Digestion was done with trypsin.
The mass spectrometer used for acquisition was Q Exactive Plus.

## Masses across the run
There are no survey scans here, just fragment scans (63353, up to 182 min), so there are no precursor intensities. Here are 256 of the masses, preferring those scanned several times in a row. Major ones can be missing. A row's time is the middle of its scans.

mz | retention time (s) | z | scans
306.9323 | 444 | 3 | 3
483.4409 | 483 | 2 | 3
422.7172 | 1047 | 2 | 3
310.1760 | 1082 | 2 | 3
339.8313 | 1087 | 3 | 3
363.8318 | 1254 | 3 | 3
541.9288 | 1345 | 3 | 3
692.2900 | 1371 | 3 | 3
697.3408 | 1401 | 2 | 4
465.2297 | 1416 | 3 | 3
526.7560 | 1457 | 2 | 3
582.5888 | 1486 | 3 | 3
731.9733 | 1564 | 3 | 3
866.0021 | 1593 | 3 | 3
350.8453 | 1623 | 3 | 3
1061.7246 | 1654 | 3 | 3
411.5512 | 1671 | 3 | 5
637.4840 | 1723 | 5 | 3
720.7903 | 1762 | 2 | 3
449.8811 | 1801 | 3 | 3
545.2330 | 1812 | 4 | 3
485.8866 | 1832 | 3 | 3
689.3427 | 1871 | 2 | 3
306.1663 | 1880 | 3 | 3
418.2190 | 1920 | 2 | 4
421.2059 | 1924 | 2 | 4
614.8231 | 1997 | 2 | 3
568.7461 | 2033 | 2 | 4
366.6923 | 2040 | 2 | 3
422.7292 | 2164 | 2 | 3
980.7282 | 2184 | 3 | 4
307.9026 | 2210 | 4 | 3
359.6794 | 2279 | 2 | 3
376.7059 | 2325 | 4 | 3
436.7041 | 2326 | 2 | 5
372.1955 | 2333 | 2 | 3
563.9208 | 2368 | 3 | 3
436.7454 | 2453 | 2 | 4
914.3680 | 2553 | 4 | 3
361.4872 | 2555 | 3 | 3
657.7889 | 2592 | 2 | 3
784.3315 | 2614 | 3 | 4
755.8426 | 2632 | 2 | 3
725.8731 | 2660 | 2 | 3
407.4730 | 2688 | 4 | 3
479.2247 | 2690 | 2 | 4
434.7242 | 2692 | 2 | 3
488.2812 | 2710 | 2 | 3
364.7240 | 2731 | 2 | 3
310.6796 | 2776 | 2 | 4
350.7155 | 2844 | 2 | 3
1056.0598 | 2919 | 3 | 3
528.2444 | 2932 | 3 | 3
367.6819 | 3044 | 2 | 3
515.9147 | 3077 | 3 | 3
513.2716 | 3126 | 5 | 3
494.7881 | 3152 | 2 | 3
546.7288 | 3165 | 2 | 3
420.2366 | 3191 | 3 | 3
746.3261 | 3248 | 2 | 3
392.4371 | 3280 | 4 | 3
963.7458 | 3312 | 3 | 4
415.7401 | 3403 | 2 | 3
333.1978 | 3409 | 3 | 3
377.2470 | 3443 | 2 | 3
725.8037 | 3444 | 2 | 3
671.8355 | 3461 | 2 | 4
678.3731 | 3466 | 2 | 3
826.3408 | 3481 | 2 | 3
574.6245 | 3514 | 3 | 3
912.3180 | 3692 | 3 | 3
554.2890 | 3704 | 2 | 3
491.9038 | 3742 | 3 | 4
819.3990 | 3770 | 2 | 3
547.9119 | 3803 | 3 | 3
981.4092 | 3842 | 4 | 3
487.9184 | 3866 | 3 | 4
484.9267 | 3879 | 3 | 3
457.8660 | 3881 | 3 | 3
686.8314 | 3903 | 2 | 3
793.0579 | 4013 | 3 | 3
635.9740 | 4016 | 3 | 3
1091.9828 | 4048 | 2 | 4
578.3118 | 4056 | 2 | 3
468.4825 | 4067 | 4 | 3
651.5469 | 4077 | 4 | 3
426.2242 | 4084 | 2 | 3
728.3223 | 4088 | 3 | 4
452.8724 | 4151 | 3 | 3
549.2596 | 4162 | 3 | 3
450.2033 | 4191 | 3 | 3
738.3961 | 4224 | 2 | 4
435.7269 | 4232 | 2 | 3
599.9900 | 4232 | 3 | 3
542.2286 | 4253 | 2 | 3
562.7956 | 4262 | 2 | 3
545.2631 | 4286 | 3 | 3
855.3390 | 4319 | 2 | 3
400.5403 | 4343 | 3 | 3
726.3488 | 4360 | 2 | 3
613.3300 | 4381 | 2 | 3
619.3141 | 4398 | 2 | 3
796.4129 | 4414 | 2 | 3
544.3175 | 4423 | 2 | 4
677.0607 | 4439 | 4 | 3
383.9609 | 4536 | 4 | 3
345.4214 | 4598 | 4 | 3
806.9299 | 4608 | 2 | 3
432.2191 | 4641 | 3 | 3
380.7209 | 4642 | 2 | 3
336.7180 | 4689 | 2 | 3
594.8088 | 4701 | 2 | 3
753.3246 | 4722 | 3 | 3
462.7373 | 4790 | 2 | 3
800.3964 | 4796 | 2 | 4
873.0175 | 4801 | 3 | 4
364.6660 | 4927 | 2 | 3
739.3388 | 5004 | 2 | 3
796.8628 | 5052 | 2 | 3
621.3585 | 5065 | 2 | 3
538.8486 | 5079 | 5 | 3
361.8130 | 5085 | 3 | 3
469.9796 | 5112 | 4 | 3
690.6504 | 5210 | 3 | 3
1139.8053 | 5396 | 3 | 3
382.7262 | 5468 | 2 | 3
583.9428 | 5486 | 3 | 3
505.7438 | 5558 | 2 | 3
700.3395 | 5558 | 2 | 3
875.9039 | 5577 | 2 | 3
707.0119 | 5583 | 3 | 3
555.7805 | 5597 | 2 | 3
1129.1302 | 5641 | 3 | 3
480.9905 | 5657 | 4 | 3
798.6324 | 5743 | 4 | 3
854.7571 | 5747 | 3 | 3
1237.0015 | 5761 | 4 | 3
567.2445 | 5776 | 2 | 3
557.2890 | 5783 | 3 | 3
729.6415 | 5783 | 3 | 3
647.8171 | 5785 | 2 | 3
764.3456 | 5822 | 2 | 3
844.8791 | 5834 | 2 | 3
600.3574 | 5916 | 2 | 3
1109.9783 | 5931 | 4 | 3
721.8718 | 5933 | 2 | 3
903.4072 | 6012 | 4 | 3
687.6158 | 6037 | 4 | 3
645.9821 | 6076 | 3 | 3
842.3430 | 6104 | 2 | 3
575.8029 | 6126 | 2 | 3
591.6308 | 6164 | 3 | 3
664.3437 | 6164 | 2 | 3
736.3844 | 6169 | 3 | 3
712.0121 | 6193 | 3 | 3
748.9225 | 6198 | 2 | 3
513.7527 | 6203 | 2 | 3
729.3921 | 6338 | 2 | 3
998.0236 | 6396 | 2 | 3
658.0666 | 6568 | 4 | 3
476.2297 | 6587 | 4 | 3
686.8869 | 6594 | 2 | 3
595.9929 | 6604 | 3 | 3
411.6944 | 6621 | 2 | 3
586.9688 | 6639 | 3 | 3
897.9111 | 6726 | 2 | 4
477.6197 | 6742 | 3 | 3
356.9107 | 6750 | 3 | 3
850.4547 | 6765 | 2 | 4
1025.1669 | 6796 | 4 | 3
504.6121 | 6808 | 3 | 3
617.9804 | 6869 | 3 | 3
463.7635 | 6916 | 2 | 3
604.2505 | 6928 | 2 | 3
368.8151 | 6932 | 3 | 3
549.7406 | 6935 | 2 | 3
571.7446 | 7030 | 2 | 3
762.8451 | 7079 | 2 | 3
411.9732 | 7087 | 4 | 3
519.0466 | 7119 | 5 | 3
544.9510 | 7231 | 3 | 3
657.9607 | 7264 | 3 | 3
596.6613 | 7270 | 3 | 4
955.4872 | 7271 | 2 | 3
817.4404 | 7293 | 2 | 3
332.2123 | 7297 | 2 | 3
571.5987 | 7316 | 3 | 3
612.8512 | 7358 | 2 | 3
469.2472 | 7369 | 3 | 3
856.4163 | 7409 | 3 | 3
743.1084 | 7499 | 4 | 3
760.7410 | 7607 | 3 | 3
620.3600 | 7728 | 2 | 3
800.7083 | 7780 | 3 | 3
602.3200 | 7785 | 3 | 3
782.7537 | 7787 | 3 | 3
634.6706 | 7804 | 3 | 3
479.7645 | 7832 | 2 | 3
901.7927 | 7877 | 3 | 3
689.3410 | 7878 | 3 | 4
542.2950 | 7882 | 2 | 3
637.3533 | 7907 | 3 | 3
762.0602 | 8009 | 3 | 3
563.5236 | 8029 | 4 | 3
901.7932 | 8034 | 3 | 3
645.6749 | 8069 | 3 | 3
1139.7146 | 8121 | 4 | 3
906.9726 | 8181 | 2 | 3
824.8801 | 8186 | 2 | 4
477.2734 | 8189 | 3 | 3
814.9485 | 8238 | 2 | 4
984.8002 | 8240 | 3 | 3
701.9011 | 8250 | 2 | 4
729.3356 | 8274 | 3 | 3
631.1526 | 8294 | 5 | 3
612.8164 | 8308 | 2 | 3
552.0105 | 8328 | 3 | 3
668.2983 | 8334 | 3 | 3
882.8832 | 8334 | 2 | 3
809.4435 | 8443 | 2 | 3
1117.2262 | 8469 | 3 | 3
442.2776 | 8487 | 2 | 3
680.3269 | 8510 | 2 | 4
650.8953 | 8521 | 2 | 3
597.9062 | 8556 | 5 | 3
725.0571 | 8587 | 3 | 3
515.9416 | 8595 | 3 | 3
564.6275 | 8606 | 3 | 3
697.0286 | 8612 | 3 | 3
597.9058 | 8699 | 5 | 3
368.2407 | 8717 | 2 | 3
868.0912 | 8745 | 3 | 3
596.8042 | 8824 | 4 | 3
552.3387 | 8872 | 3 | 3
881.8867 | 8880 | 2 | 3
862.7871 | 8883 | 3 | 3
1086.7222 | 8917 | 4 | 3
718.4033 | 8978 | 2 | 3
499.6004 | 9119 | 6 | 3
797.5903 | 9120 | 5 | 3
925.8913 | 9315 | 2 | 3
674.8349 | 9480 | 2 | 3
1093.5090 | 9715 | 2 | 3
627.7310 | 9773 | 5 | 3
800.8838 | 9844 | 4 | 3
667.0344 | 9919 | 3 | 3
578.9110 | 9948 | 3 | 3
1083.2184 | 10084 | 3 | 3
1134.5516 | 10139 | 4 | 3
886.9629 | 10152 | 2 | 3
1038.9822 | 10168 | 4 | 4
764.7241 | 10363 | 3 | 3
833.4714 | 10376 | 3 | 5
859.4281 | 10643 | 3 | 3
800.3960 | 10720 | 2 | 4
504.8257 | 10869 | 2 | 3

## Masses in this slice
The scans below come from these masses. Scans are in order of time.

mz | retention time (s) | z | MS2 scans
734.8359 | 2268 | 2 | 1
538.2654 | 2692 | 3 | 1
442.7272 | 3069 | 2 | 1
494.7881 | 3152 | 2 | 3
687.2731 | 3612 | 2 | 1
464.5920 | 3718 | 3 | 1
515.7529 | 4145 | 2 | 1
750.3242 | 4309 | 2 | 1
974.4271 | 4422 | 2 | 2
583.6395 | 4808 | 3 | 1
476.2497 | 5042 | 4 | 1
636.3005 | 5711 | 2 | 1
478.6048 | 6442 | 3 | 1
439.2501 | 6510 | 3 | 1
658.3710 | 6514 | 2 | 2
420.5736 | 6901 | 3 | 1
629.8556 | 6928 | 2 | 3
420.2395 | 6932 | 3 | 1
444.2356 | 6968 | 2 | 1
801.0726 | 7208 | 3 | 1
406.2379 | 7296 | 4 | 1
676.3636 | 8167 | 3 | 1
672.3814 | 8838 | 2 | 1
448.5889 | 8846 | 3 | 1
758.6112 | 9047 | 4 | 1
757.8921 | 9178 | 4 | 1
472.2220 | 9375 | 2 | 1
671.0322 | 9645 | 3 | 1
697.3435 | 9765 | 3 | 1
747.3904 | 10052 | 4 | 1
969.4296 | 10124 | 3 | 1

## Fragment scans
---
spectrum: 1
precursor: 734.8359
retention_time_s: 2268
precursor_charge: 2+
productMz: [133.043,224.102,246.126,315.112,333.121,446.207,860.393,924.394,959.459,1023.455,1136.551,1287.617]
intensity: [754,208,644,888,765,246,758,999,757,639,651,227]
Explained peaks: y7 = 924.394 | b3-H2O = 315.112 | b3 = 333.121 | y7-CH4SO = 860.393 | y8-CH4SO = 959.459 | immonium C(cam) = 133.043 | y9 = 1136.551 | y8 = 1023.455 | b4 = 446.207
Likeliest peptide: ATC[+57.0215]LVDEEEM[+15.9949]KK
Assignment confidence: fairly high

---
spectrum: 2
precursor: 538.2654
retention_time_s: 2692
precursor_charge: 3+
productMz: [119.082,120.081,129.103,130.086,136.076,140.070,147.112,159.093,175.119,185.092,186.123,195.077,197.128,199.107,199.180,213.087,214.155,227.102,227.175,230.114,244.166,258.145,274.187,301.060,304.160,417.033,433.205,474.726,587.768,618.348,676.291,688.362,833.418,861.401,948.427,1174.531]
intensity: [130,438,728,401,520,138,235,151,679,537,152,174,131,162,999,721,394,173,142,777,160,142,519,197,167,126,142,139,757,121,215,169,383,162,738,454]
Explained peaks: a2 = 199.180 | y10++ = 587.768 | y8 = 948.427 | y1 = 175.119 | y10 = 1174.531 | y5 = 676.291 | y2 = 304.160 | y7 = 861.401 | y3 = 433.205 | b2 = 227.175 | y8++ = 474.726
Likeliest peptide: ILPDPESGKNEEER
Assignment confidence: high

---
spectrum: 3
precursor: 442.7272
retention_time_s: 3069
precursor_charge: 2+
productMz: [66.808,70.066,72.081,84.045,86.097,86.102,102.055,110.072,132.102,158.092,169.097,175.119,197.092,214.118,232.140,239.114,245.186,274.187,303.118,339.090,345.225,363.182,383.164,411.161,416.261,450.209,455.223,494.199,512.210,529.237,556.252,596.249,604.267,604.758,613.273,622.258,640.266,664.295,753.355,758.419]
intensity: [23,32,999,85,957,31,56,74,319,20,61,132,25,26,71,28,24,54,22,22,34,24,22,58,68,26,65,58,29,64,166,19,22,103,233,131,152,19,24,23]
Explained peaks: immonium L/I = 86.097 | y1 = 132.102 | b6 = 640.266 | b6-H2O = 622.258 | immonium Q-NH3 = 84.045 | immonium H = 110.072 | b5-H2O = 494.199 | b4 = 411.161 | b5 = 512.210 | int(TH) = 239.114 | b7 = 753.355 | y2 = 245.186 | a4 = 383.164
Likeliest peptide: GDTHTQIL
Assignment confidence: fairly high

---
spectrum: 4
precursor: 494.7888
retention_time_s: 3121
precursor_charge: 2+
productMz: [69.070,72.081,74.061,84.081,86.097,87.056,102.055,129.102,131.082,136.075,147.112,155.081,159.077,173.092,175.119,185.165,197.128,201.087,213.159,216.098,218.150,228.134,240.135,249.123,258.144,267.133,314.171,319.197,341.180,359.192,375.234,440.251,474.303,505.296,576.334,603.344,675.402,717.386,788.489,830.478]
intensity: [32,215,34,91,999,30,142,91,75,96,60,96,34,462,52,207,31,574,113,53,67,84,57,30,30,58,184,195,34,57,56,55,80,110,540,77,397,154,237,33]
Explained peaks: immonium L/I = 86.097 | b2 = 201.087 | y6 = 576.334 | a2 = 173.092 | y7 = 675.402 | y8 = 788.489 | immonium V = 72.081 | int(IV-CO) = 185.165 | y3 = 319.197 | b3 = 314.171 | immonium E = 102.055 | int(IV) = 213.159 | y5 = 505.296 | immonium K-NH3 = 84.081 | y1-H2O = 129.102 | int(AS-CO) = 131.082 | y2 = 218.150 | y1 = 147.112 | int(VAS-H2O) = 240.135 | int(ASVT) = 359.192 | int(AS) = 159.077 | immonium T = 74.061 | int(VAS) = 258.144
Likeliest peptide: AEIVASVTAK
Assignment confidence: high

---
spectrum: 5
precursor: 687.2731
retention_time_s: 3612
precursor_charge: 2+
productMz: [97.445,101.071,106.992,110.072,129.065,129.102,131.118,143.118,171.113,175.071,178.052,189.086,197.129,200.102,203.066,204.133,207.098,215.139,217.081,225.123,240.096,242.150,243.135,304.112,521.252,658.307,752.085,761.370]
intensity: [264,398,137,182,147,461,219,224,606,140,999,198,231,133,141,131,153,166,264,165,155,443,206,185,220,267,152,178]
Explained peaks: no assignments
Likeliest peptide: no peptide assigned

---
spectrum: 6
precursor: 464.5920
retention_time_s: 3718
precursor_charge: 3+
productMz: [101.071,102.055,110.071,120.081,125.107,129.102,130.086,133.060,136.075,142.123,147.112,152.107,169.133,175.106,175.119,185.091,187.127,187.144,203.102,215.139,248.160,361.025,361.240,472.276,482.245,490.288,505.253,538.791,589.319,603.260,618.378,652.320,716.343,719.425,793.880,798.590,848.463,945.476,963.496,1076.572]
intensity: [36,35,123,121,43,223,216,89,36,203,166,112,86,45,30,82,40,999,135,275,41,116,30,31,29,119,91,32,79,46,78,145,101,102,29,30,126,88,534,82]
Explained peaks: a2 = 187.144 | y8 = 963.496 | b2 = 215.139 | y1-H2O = 129.102 | y1-NH3 = 130.086 | y1 = 147.112 | int(TT) = 203.102 | y7 = 848.463 | y4 = 490.288 | y6 = 719.425 | y8-H2O = 945.476 | y9 = 1076.572 | int(TT-H2O) = 185.091 | y10++ = 589.319 | y5 = 618.378 | int(TT-CO) = 175.106 | y2 = 248.160 | immonium E = 102.055 | y9++ = 538.791 | y4-H2O = 472.276 | y3 = 361.240 | y8++ = 482.245
Likeliest peptide: LTTIDETKELTK
Assignment confidence: high

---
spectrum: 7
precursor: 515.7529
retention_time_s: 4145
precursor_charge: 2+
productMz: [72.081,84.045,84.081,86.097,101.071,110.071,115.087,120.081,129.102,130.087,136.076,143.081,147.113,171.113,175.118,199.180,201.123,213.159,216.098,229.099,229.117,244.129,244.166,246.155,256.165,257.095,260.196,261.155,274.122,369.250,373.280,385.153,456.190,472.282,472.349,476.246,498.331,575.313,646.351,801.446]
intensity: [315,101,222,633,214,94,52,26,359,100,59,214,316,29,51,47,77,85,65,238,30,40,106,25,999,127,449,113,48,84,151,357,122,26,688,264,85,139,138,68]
Explained peaks: immonium L/I = 86.097 | y1-H2O = 129.102 | b3 = 385.153 | y1 = 147.113 | immonium V = 72.081 | y4 = 476.246 | a2 = 229.099 | immonium K-NH3 = 84.081 | immonium Q = 101.071 | y5 = 575.313 | y6 = 646.351 | b2 = 257.095 | b4 = 456.190 | y2 = 261.155 | immonium Q-NH3 = 84.045 | y1-NH3 = 130.087 | y2-NH3 = 244.129
Likeliest peptide: C[+39.9949]IQAVSQNK
Assignment confidence: medium

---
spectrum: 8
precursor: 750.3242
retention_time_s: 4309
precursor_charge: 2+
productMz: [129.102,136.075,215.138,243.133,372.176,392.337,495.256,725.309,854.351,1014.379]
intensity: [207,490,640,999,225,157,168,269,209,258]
Explained peaks: b2 = 243.133 | a2 = 215.138 | y7 = 725.309 | y9 = 1014.379 | b3 = 372.176 | y8 = 854.351 | y1-H2O = 129.102 | y5 = 495.256
Likeliest peptide: IEELC[+57.0215]EDDGFSGK isolated at M+1
Assignment confidence: high

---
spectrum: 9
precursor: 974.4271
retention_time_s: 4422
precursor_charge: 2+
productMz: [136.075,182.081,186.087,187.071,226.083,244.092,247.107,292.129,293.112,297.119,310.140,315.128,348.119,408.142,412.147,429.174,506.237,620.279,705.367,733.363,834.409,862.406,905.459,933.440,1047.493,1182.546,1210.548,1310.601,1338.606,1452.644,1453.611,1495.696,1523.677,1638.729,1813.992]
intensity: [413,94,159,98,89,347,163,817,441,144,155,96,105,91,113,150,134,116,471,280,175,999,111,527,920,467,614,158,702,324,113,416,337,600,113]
Explained peaks: b7 = 862.406 | b9 = 1047.493 | y2-H2O = 292.129 | b11 = 1338.606 | b10 = 1210.548 | b8 = 933.440 | a6 = 705.367 | a10 = 1182.546 | y2-NH3 = 293.112 | a13 = 1495.696 | immonium Y = 136.075 | int(DQ) = 244.092 | b13 = 1523.677 | b12 = 1452.644 | b6 = 733.363 | a7 = 834.409 | int(AN) = 186.087 | y2 = 310.140 | int(QNAD) = 429.174 | int(EAN-H2O) = 297.119 | b4 = 506.237 | b5 = 620.279 | int(AD) = 187.071 | int(EAN) = 315.128 | y1 = 182.081 | y3-NH3 = 408.142
Likeliest peptide: AYRDNLEANYQNADQY
Assignment confidence: high

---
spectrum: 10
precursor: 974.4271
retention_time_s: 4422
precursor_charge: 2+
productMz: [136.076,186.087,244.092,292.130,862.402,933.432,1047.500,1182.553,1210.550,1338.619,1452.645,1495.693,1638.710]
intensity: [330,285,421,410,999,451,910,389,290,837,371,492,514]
The same precursor as scan 9 and at about the same time. The peaks in common include that scan's b7, b8, b9, b10, b11 and b12.
Explained peaks: b7 = 862.402 | b9 = 1047.500 | b11 = 1338.619 | b14 = 1638.710 | b8 = 933.432 | int(DQ) = 244.092 | y2-H2O = 292.130 | a10 = 1182.553 | b12 = 1452.645 | immonium Y = 136.076 | b10 = 1210.550 | int(AN) = 186.087
Likeliest peptide: AYRDNLEANYQNADQY
Assignment confidence: fairly high

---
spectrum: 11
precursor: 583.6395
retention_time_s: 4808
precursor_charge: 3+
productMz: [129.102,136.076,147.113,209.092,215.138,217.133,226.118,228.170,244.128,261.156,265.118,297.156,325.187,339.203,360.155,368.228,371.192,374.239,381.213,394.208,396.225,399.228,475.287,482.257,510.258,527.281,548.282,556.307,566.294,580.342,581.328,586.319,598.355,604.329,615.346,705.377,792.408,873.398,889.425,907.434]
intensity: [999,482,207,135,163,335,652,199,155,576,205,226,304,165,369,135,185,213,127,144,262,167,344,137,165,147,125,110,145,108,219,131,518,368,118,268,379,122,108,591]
Explained peaks: y1-H2O = 129.102 | int(QP) = 226.118 | y8 = 907.434 | y2 = 261.156 | b5 = 598.355 | y7 = 792.408 | int(PFD) = 360.155 | y5 = 604.329 | y4 = 475.287 | y6 = 705.377 | b5-NH3 = 581.328 | y3 = 374.239 | y1 = 147.113 | b2 = 228.170 | int(LEQ) = 371.192 | b6-H2O++ = 339.203 | int(TI) = 215.138 | y2-NH3 = 244.128 | y5-H2O = 586.319 | y8-H2O = 889.425 | b5-H2O = 580.342
Likeliest peptide: VKLEQPFDSTETINK
Assignment confidence: high

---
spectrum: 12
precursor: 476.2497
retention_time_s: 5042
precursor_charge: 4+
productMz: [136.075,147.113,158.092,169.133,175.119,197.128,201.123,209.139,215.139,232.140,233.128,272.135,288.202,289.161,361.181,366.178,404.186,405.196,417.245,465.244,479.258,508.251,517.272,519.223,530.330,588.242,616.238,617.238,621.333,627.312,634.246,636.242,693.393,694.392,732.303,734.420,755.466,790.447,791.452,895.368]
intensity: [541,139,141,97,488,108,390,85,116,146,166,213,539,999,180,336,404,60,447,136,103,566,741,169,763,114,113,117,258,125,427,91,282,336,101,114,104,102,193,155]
Explained peaks: y2 = 289.161 | y4 = 517.272 | y1 = 175.119 | y3 = 404.186 | a2 = 201.123 | b3 = 366.178 | y2-NH3 = 272.135 | b4++ = 233.128 | y1-NH3 = 158.092 | b4 = 465.244 | b11-H2O++ = 627.312
Likeliest peptide: DIHVVHFHGQTLLDNR isolated at M+1
Assignment confidence: fairly high

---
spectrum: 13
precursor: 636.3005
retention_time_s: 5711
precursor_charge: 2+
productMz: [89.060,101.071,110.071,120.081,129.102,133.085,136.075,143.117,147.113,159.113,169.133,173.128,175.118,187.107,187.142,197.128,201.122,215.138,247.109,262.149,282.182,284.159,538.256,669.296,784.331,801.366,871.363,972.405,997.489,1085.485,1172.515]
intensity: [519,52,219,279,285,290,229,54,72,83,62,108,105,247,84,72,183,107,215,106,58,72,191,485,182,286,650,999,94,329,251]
Explained peaks: y8 = 972.405 | y7 = 871.363 | y5 = 669.296 | y9 = 1085.485 | immonium F = 120.081 | y10 = 1172.515 | b2 = 187.107 | y4 = 538.256 | int(SI) = 201.122 | y6 = 784.331 | int(SI-CO) = 173.128 | int(IT) = 215.138 | y2 = 262.149 | y1 = 175.118 | int(IT-CO) = 187.142 | a2 = 159.113 | int(IT-H2O) = 197.128 | b3-H2O = 282.182
Likeliest peptide: VSITSDMFESR
Assignment confidence: high

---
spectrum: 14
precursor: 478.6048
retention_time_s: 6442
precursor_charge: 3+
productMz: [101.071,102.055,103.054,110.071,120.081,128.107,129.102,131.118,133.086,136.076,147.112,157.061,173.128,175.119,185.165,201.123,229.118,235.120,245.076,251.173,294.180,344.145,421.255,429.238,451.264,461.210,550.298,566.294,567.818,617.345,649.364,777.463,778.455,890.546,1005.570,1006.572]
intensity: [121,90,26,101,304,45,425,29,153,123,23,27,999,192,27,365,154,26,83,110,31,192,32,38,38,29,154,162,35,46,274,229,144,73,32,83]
Explained peaks: a2 = 173.128 | b2 = 201.123 | immonium F = 120.081 | y5 = 649.364 | y6 = 777.463 | int(VED) = 344.145 | y1 = 175.119 | int(VE) = 229.118 | y4 = 550.298 | immonium E = 102.055 | int(ED) = 245.076 | y7 = 890.546 | y10++ = 617.345 | b4 = 429.238 | y8 = 1005.570 | y3 = 421.255
Likeliest peptide: TVVEDIKVEFVR
Assignment confidence: high

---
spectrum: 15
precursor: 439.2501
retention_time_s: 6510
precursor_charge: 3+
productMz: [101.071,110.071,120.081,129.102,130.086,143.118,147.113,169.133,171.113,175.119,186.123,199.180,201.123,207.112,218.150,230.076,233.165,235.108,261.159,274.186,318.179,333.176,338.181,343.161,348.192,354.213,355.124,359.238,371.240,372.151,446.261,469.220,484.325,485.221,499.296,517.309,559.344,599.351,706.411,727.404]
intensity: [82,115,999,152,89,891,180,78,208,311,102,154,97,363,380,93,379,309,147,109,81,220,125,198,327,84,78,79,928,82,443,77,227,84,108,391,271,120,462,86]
Explained peaks: immonium F = 120.081 | y3 = 371.240 | int(FI-CO) = 233.165 | a2 = 207.112 | b3 = 348.192 | y1 = 175.119 | b2 = 235.108 | y4 = 484.325 | int(FI) = 261.159 | y5 = 599.351 | y2 = 274.186 | y3++ = 186.123 | y6 = 727.404 | y3-NH3 = 354.213 | immonium Q = 101.071 | int(QQD) = 372.151
Likeliest peptide: SFIIQQDIPVR
Assignment confidence: high

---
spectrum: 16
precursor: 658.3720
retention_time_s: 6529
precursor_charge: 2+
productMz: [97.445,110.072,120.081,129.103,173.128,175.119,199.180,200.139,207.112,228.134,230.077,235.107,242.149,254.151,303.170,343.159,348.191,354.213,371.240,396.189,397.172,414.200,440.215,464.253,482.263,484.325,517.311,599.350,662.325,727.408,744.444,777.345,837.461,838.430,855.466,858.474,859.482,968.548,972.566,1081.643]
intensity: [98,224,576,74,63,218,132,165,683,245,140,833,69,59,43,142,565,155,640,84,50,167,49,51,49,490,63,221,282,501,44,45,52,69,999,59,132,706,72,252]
The same neutral mass as scan 15, in a different charge state and at about the same time. Recurring here: scan 15's b2, b3, y1, y3, y4, y5 and y6.
Explained peaks: y7 = 855.466 | b2 = 235.107 | y8 = 968.548 | a2 = 207.112 | y3 = 371.240 | immonium F = 120.081 | b3 = 348.191 | y6 = 727.408 | y4 = 484.325 | y9 = 1081.643 | y5 = 599.350 | y1 = 175.119 | y3-NH3 = 354.213 | int(IQ) = 242.149 | y7-H2O = 837.461
Likeliest peptide: SFIIQQDIPVR
Assignment confidence: high

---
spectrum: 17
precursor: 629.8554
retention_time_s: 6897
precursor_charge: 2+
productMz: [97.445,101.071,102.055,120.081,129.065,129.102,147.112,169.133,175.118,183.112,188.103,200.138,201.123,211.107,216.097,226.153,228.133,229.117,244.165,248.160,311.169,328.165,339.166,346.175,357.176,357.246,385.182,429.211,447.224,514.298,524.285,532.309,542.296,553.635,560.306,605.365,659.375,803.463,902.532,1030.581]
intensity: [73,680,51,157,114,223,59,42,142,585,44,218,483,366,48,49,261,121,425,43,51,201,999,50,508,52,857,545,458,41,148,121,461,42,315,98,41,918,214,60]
Explained peaks: b3-H2O = 339.166 | y7 = 803.463 | immonium Q = 101.071 | b3 = 357.176 | a2 = 201.123 | int(PTFT) = 447.224 | y2 = 244.165 | b2-H2O = 211.107 | int(PTFTI) = 560.306 | int(VQ) = 228.133 | y1-H2O = 129.102 | int(VQ-CO) = 200.138 | y8 = 902.532 | int(PTF-H2O) = 328.165 | immonium F = 120.081 | b2 = 229.117 | y5 = 605.365 | y9 = 1030.581 | y1 = 147.112 | y3 = 357.246 | a1 = 102.055 | int(PTF) = 346.175 | y2-H2O = 226.153
Likeliest peptide: EVQVPTFTIPK
Assignment confidence: high

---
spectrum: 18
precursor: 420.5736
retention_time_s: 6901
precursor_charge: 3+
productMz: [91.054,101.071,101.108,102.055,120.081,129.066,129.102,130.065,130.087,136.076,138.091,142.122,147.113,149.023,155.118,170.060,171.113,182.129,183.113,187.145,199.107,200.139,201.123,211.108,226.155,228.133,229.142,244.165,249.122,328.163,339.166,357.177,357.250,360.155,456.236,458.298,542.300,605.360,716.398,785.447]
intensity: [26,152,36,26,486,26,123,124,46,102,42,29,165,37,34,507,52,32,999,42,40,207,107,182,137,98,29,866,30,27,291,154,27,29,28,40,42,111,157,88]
Explained peaks: y2 = 244.165 | immonium F = 120.081 | b3-H2O = 339.166 | int(VQ-CO) = 200.139 | b2-H2O = 211.108 | y1 = 147.113 | b3 = 357.177 | immonium Q = 101.071 | y2-H2O = 226.155 | y1-H2O = 129.102 | y5 = 605.360 | a2 = 201.123 | int(VQ) = 228.133 | int(PT-CO) = 171.113 | y1-NH3 = 130.087 | y4 = 458.298 | int(PT) = 199.107 | immonium K = 101.108 | int(TF) = 249.122 | y3 = 357.250 | a1 = 102.055
Likeliest peptide: EVQVPTFTIPK isolated at M+1
Assignment confidence: high

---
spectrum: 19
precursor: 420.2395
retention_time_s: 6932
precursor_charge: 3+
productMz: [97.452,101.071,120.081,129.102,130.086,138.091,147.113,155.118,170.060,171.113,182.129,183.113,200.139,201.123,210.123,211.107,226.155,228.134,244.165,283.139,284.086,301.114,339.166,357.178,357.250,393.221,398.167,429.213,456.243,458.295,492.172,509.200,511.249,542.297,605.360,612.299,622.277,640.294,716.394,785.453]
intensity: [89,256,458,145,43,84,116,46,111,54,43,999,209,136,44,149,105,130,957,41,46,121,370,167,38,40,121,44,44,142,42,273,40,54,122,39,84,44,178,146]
Same neutral mass as scan 17, at another charge. Recurring here: scan 17's b3, y1, y2, y3 and y5.
Explained peaks: y2 = 244.165 | immonium F = 120.081 | b3-H2O = 339.166 | immonium Q = 101.071 | int(VQ-CO) = 200.139 | b3 = 357.178 | b2-H2O = 211.107 | y7-H2O = 785.453 | y1-H2O = 129.102 | y4 = 458.295 | a2 = 201.123 | int(VQ) = 228.134 | y5 = 605.360 | y1 = 147.113 | y2-H2O = 226.155 | b4 = 456.243 | y1-NH3 = 130.086 | y3 = 357.250
Likeliest peptide: EVQVPTFTIPK
Assignment confidence: high

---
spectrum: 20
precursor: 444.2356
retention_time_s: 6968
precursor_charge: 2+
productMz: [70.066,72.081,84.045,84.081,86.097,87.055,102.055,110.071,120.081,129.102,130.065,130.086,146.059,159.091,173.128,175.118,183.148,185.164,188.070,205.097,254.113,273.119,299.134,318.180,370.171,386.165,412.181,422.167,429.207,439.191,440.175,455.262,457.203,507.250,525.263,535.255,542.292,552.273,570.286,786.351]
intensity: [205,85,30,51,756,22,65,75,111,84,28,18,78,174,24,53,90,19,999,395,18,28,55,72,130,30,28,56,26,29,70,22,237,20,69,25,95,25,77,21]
Explained peaks: immonium L/I = 86.097 | y1 = 205.097 | b5 = 457.203 | immonium P = 70.066 | immonium W = 159.091 | int(PSNA) = 370.171 | a6 = 542.292 | b6 = 570.286 | y2 = 318.180 | b5-NH3 = 440.175 | int(PSN) = 299.134 | b4 = 386.165 | b5-H2O = 439.191 | int(SNA) = 273.119 | a5 = 429.207 | b6-H2O = 552.273 | immonium N = 87.055 | b3-H2O = 254.113
Likeliest peptide: SPSNAILW
Assignment confidence: high

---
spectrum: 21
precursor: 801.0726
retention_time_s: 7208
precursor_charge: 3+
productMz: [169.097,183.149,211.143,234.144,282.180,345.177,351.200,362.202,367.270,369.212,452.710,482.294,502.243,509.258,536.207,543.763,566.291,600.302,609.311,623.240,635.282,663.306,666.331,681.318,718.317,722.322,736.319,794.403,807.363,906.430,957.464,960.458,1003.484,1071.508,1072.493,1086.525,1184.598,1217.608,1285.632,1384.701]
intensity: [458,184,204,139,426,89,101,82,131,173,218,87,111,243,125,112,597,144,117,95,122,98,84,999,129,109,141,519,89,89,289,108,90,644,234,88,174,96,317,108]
Explained peaks: y6 = 681.318 | y9 = 1071.508 | y5 = 566.291 | y7 = 794.403 | int(PA) = 169.097 | b3 = 282.180 | y11 = 1285.632 | y8 = 957.464 | b10++ = 509.258 | b2 = 211.143 | a2 = 183.149 | y10 = 1184.598 | int(PALS) = 369.212 | b12-H2O++ = 600.302 | y2 = 234.144 | int(PGDHE) = 536.207 | b12++ = 609.311 | y12 = 1384.701 | y17++ = 960.458 | y6-H2O = 663.306 | b12 = 1217.608 | y3-NH3 = 345.177 | b5 = 482.294 | y3 = 362.202
Likeliest peptide: IPALSPGDHEVTINYLN[+0.9840]GFQSK
Assignment confidence: high

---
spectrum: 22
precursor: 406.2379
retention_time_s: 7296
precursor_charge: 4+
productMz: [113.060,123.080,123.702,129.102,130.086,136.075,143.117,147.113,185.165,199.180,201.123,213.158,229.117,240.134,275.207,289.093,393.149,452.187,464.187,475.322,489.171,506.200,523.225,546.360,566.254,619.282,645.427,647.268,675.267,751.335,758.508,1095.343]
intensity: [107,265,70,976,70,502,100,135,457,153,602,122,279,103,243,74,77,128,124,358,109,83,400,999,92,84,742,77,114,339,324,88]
Explained peaks: y5 = 546.360 | y1-H2O = 129.102 | y6 = 645.427 | int(SI) = 201.123 | int(LV-CO) = 185.165 | b5 = 523.225 | y4 = 475.322 | b7 = 751.335 | y7 = 758.508 | int(LD) = 229.117 | y2 = 275.207 | y1 = 147.113 | b4 = 452.187 | int(LV) = 213.158 | b6-NH3 = 619.282 | b5-NH3 = 506.200 | y1-NH3 = 130.086
Likeliest peptide: NAHEALDLLVASIKK
Assignment confidence: high

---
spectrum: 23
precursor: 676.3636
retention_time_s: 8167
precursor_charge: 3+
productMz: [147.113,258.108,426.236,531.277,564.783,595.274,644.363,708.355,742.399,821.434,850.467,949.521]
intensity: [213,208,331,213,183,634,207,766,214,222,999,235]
Explained peaks: b8 = 850.467 | y6 = 708.355 | y5 = 595.274 | b4 = 426.236 | b9 = 949.521 | y7 = 821.434 | y5-CH4SO = 531.277 | y1 = 147.113 | int(QE) = 258.108 | y6-CH4SO = 644.363
Likeliest peptide: KPAEPVIDVQELISDM[+15.9949]VK
Assignment confidence: fairly high

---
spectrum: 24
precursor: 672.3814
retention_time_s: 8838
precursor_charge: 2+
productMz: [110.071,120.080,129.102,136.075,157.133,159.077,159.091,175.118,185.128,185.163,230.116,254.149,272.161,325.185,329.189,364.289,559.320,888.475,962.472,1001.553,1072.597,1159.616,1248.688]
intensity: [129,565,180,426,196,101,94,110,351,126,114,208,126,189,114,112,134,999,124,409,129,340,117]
Explained peaks: y8 = 888.475 | y9 = 1001.553 | b2 = 185.128 | y11 = 1159.616 | b3-H2O = 254.149 | a2 = 157.133 | b4-H2O = 325.185 | y5 = 559.320 | y10 = 1072.597 | b3 = 272.161 | y1 = 175.118 | int(SA) = 159.077
Likeliest peptide: ALSAISELIEAAR
Assignment confidence: high

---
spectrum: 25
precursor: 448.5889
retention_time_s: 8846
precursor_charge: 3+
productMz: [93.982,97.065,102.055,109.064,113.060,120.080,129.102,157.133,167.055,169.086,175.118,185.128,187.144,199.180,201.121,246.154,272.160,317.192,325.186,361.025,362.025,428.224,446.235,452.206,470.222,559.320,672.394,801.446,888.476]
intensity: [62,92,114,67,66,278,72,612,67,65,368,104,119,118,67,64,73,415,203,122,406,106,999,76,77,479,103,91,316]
Same neutral mass as scan 24, in a different charge state and at about the same time. The peaks in common include scan 24's b2, b3, y1, y5 and y8.
Explained peaks: y4 = 446.235 | a2 = 157.133 | y5 = 559.320 | y3 = 317.192 | y1 = 175.118 | y8 = 888.476 | b4-H2O = 325.186 | immonium E = 102.055 | y4-H2O = 428.224 | b2 = 185.128 | y7 = 801.446 | b3 = 272.160 | int(LS) = 201.121 | y2 = 246.154
Likeliest peptide: ALSAISELIEAAR
Assignment confidence: high

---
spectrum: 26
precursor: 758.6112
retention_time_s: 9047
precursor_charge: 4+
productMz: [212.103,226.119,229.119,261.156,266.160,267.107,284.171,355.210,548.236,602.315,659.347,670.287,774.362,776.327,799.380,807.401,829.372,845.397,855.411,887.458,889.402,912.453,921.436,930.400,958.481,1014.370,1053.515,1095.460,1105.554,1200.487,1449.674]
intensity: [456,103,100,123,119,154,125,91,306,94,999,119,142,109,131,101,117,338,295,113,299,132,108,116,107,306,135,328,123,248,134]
Explained peaks: b9 = 1095.460 | b9++ = 548.236 | y14++ = 855.411 | b2 = 267.107 | y7 = 912.453 | y6 = 799.380 | y2 = 261.156
Likeliest peptide: EHPHFNFADLIPNIDDDKINYNFNK isolated at M+1
Assignment confidence: low
Other candidates: EHPHFNFADLIPN[+0.9840]IDDDKINYNFNK, very low; EHPHFN[+0.9840]FADLIPNIDDDKINYNFNK, very low
A deamidated peptide is hard to tell from a heavier isotope of the unmodified one.

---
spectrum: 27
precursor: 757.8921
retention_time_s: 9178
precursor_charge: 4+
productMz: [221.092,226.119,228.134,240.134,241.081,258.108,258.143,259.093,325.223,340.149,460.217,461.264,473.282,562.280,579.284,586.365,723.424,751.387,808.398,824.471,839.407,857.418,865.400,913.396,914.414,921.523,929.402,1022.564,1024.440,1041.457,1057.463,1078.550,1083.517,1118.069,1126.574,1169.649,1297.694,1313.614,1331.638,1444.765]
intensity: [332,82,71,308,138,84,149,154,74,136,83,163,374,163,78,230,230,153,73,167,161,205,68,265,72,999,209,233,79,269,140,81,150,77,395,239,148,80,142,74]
Explained peaks: y8 = 921.523 | y20++ = 1126.574 | y4 = 473.282 | b2 = 221.092 | int(LGS-H2O) = 240.134 | y10 = 1169.649 | y9 = 1022.564 | y6 = 723.424 | y5 = 586.365 | b16-H2O++ = 857.418 | y7 = 824.471 | y8++ = 461.264 | y20+++ = 751.387 | int(LGS) = 258.143 | y11 = 1297.694 | b5-H2O = 460.217 | int(PGSSLH) = 579.284 | y20-NH3++ = 1118.069 | y12 = 1444.765 | int(GLG) = 228.134
Likeliest peptide: YGLGSLWPGSSLHTQFQFTPTHLGLQR
Assignment confidence: fairly high

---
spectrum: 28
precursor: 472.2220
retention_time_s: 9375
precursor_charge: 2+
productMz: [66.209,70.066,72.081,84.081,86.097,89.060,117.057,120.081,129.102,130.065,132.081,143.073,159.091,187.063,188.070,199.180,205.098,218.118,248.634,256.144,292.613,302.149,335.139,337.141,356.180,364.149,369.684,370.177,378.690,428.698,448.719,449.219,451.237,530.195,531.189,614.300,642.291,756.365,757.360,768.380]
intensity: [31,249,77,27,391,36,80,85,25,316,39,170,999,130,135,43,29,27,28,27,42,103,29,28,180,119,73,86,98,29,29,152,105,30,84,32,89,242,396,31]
Explained peaks: no assignments
Likeliest peptide: no reliable match

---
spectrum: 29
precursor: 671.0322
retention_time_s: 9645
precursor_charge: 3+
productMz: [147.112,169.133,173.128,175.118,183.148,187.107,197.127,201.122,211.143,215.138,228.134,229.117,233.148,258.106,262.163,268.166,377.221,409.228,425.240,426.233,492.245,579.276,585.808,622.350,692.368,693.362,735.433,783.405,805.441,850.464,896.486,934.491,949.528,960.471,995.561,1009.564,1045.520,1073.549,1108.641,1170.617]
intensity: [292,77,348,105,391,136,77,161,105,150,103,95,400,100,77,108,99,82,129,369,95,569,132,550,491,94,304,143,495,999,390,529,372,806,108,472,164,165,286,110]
Compared with scan 23, the neutral mass is about 15.99 Da lighter. The peaks in common include scan 23's b4, b8, b9 and y1. Shifted by that mass: that scan's y5 to 579.276, y6 to 692.368, y7 to 805.441.
Explained peaks: b8 = 850.464 | y5 = 579.276 | b6 = 622.350 | y8 = 934.491 | y7 = 805.441 | y6 = 692.368 | b9 = 949.528 | b4 = 426.233 | int(IS-CO) = 173.128 | b7 = 735.433 | y1 = 147.112 | y9-NH3 = 1045.520 | int(IS) = 201.122 | int(PVID) = 425.240 | int(VQ) = 228.134 | int(QE) = 258.106 | y3 = 377.221 | y4 = 492.245 | int(ID) = 229.117 | int(PV-CO) = 169.133 | int(PV) = 197.127
Likeliest peptide: KPAEPVIDVQELISDMVK
Assignment confidence: high

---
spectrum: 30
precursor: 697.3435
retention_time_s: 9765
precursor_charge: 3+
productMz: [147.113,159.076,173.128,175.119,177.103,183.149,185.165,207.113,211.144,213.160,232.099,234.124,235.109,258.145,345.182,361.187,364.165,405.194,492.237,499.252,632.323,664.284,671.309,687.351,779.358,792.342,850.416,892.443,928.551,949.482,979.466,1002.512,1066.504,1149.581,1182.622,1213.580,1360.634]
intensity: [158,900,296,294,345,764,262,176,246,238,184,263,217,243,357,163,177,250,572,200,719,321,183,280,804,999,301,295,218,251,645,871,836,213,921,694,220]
Explained peaks: b2 = 159.076 | y9-CH4SO = 1002.512 | y9 = 1066.504 | y6 = 779.358 | y5 = 632.323 | y10 = 1213.580 | y8 = 979.466 | y7 = 892.443 | y3 = 405.194 | y2-H2O = 258.145 | y11 = 1360.634 | y10-CH4SO = 1149.581 | b6-H2O = 499.252 | int(VNF) = 361.187 | y1 = 147.113
Likeliest peptide: SAGTSLVNFFSSLM[+15.9949]NLEEK
Assignment confidence: high

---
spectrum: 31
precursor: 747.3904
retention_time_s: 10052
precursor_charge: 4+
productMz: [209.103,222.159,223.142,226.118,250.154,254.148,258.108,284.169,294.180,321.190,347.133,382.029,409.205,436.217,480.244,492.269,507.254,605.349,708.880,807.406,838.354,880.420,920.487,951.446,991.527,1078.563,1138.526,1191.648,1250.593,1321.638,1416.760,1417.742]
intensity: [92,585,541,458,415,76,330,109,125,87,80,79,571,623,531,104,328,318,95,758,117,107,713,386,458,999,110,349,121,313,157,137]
Explained peaks: no assignments
Likeliest peptide: no reliable match

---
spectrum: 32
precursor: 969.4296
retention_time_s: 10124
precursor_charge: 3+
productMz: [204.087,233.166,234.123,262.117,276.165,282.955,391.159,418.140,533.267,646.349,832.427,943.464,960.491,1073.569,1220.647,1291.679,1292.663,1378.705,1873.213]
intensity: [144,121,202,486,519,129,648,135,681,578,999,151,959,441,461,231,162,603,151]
Explained peaks: y6 = 832.427 | y7 = 960.491 | y4 = 533.267 | b3 = 391.159 | y11 = 1378.705 | y5 = 646.349 | y2 = 276.165 | b2 = 262.117 | y9 = 1220.647 | y8 = 1073.569 | y10 = 1291.679 | a2 = 234.123 | y7-NH3 = 943.464 | int(C[+57.0215]QE) = 418.140
Likeliest peptide: NFEMC[+57.0215]QEFEQNASAFLQWIQETR
Assignment confidence: high

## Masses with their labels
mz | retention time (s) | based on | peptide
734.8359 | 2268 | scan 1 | ATC[+57.0215]LVDEEEM[+15.9949]KK
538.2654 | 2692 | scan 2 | ILPDPESGKNEEER
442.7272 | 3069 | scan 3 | GDTHTQIL
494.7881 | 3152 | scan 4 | AEIVASVTAK
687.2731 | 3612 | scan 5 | unassigned
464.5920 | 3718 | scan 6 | LTTIDETKELTK
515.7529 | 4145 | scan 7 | C[+39.9949]IQAVSQNK (uncertain)
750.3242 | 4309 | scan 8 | IEELC[+57.0215]EDDGFSGK isolated at M+1
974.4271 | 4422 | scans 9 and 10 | AYRDNLEANYQNADQY
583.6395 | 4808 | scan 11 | VKLEQPFDSTETINK
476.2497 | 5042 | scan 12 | DIHVVHFHGQTLLDNR isolated at M+1
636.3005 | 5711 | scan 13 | VSITSDMFESR
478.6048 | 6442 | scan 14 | TVVEDIKVEFVR
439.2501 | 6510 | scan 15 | SFIIQQDIPVR
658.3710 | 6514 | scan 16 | SFIIQQDIPVR
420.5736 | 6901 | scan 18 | EVQVPTFTIPK isolated at M+1
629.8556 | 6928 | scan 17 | EVQVPTFTIPK
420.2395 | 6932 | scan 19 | EVQVPTFTIPK
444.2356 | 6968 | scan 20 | SPSNAILW
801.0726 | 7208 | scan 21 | IPALSPGDHEVTINYLN[+0.9840]GFQSK
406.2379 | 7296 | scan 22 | NAHEALDLLVASIKK
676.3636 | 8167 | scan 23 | KPAEPVIDVQELISDM[+15.9949]VK
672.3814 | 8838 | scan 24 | ALSAISELIEAAR
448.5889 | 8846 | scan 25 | ALSAISELIEAAR
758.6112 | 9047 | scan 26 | EHPHFNFADLIPNIDDDKINYNFNK isolated at M+1 (uncertain)
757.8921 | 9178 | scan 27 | YGLGSLWPGSSLHTQFQFTPTHLGLQR
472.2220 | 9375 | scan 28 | unassigned
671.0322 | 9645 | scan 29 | KPAEPVIDVQELISDMVK
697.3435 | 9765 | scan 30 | SAGTSLVNFFSSLM[+15.9949]NLEEK
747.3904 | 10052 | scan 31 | unassigned
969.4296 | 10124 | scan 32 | NFEMC[+57.0215]QEFEQNASAFLQWIQETR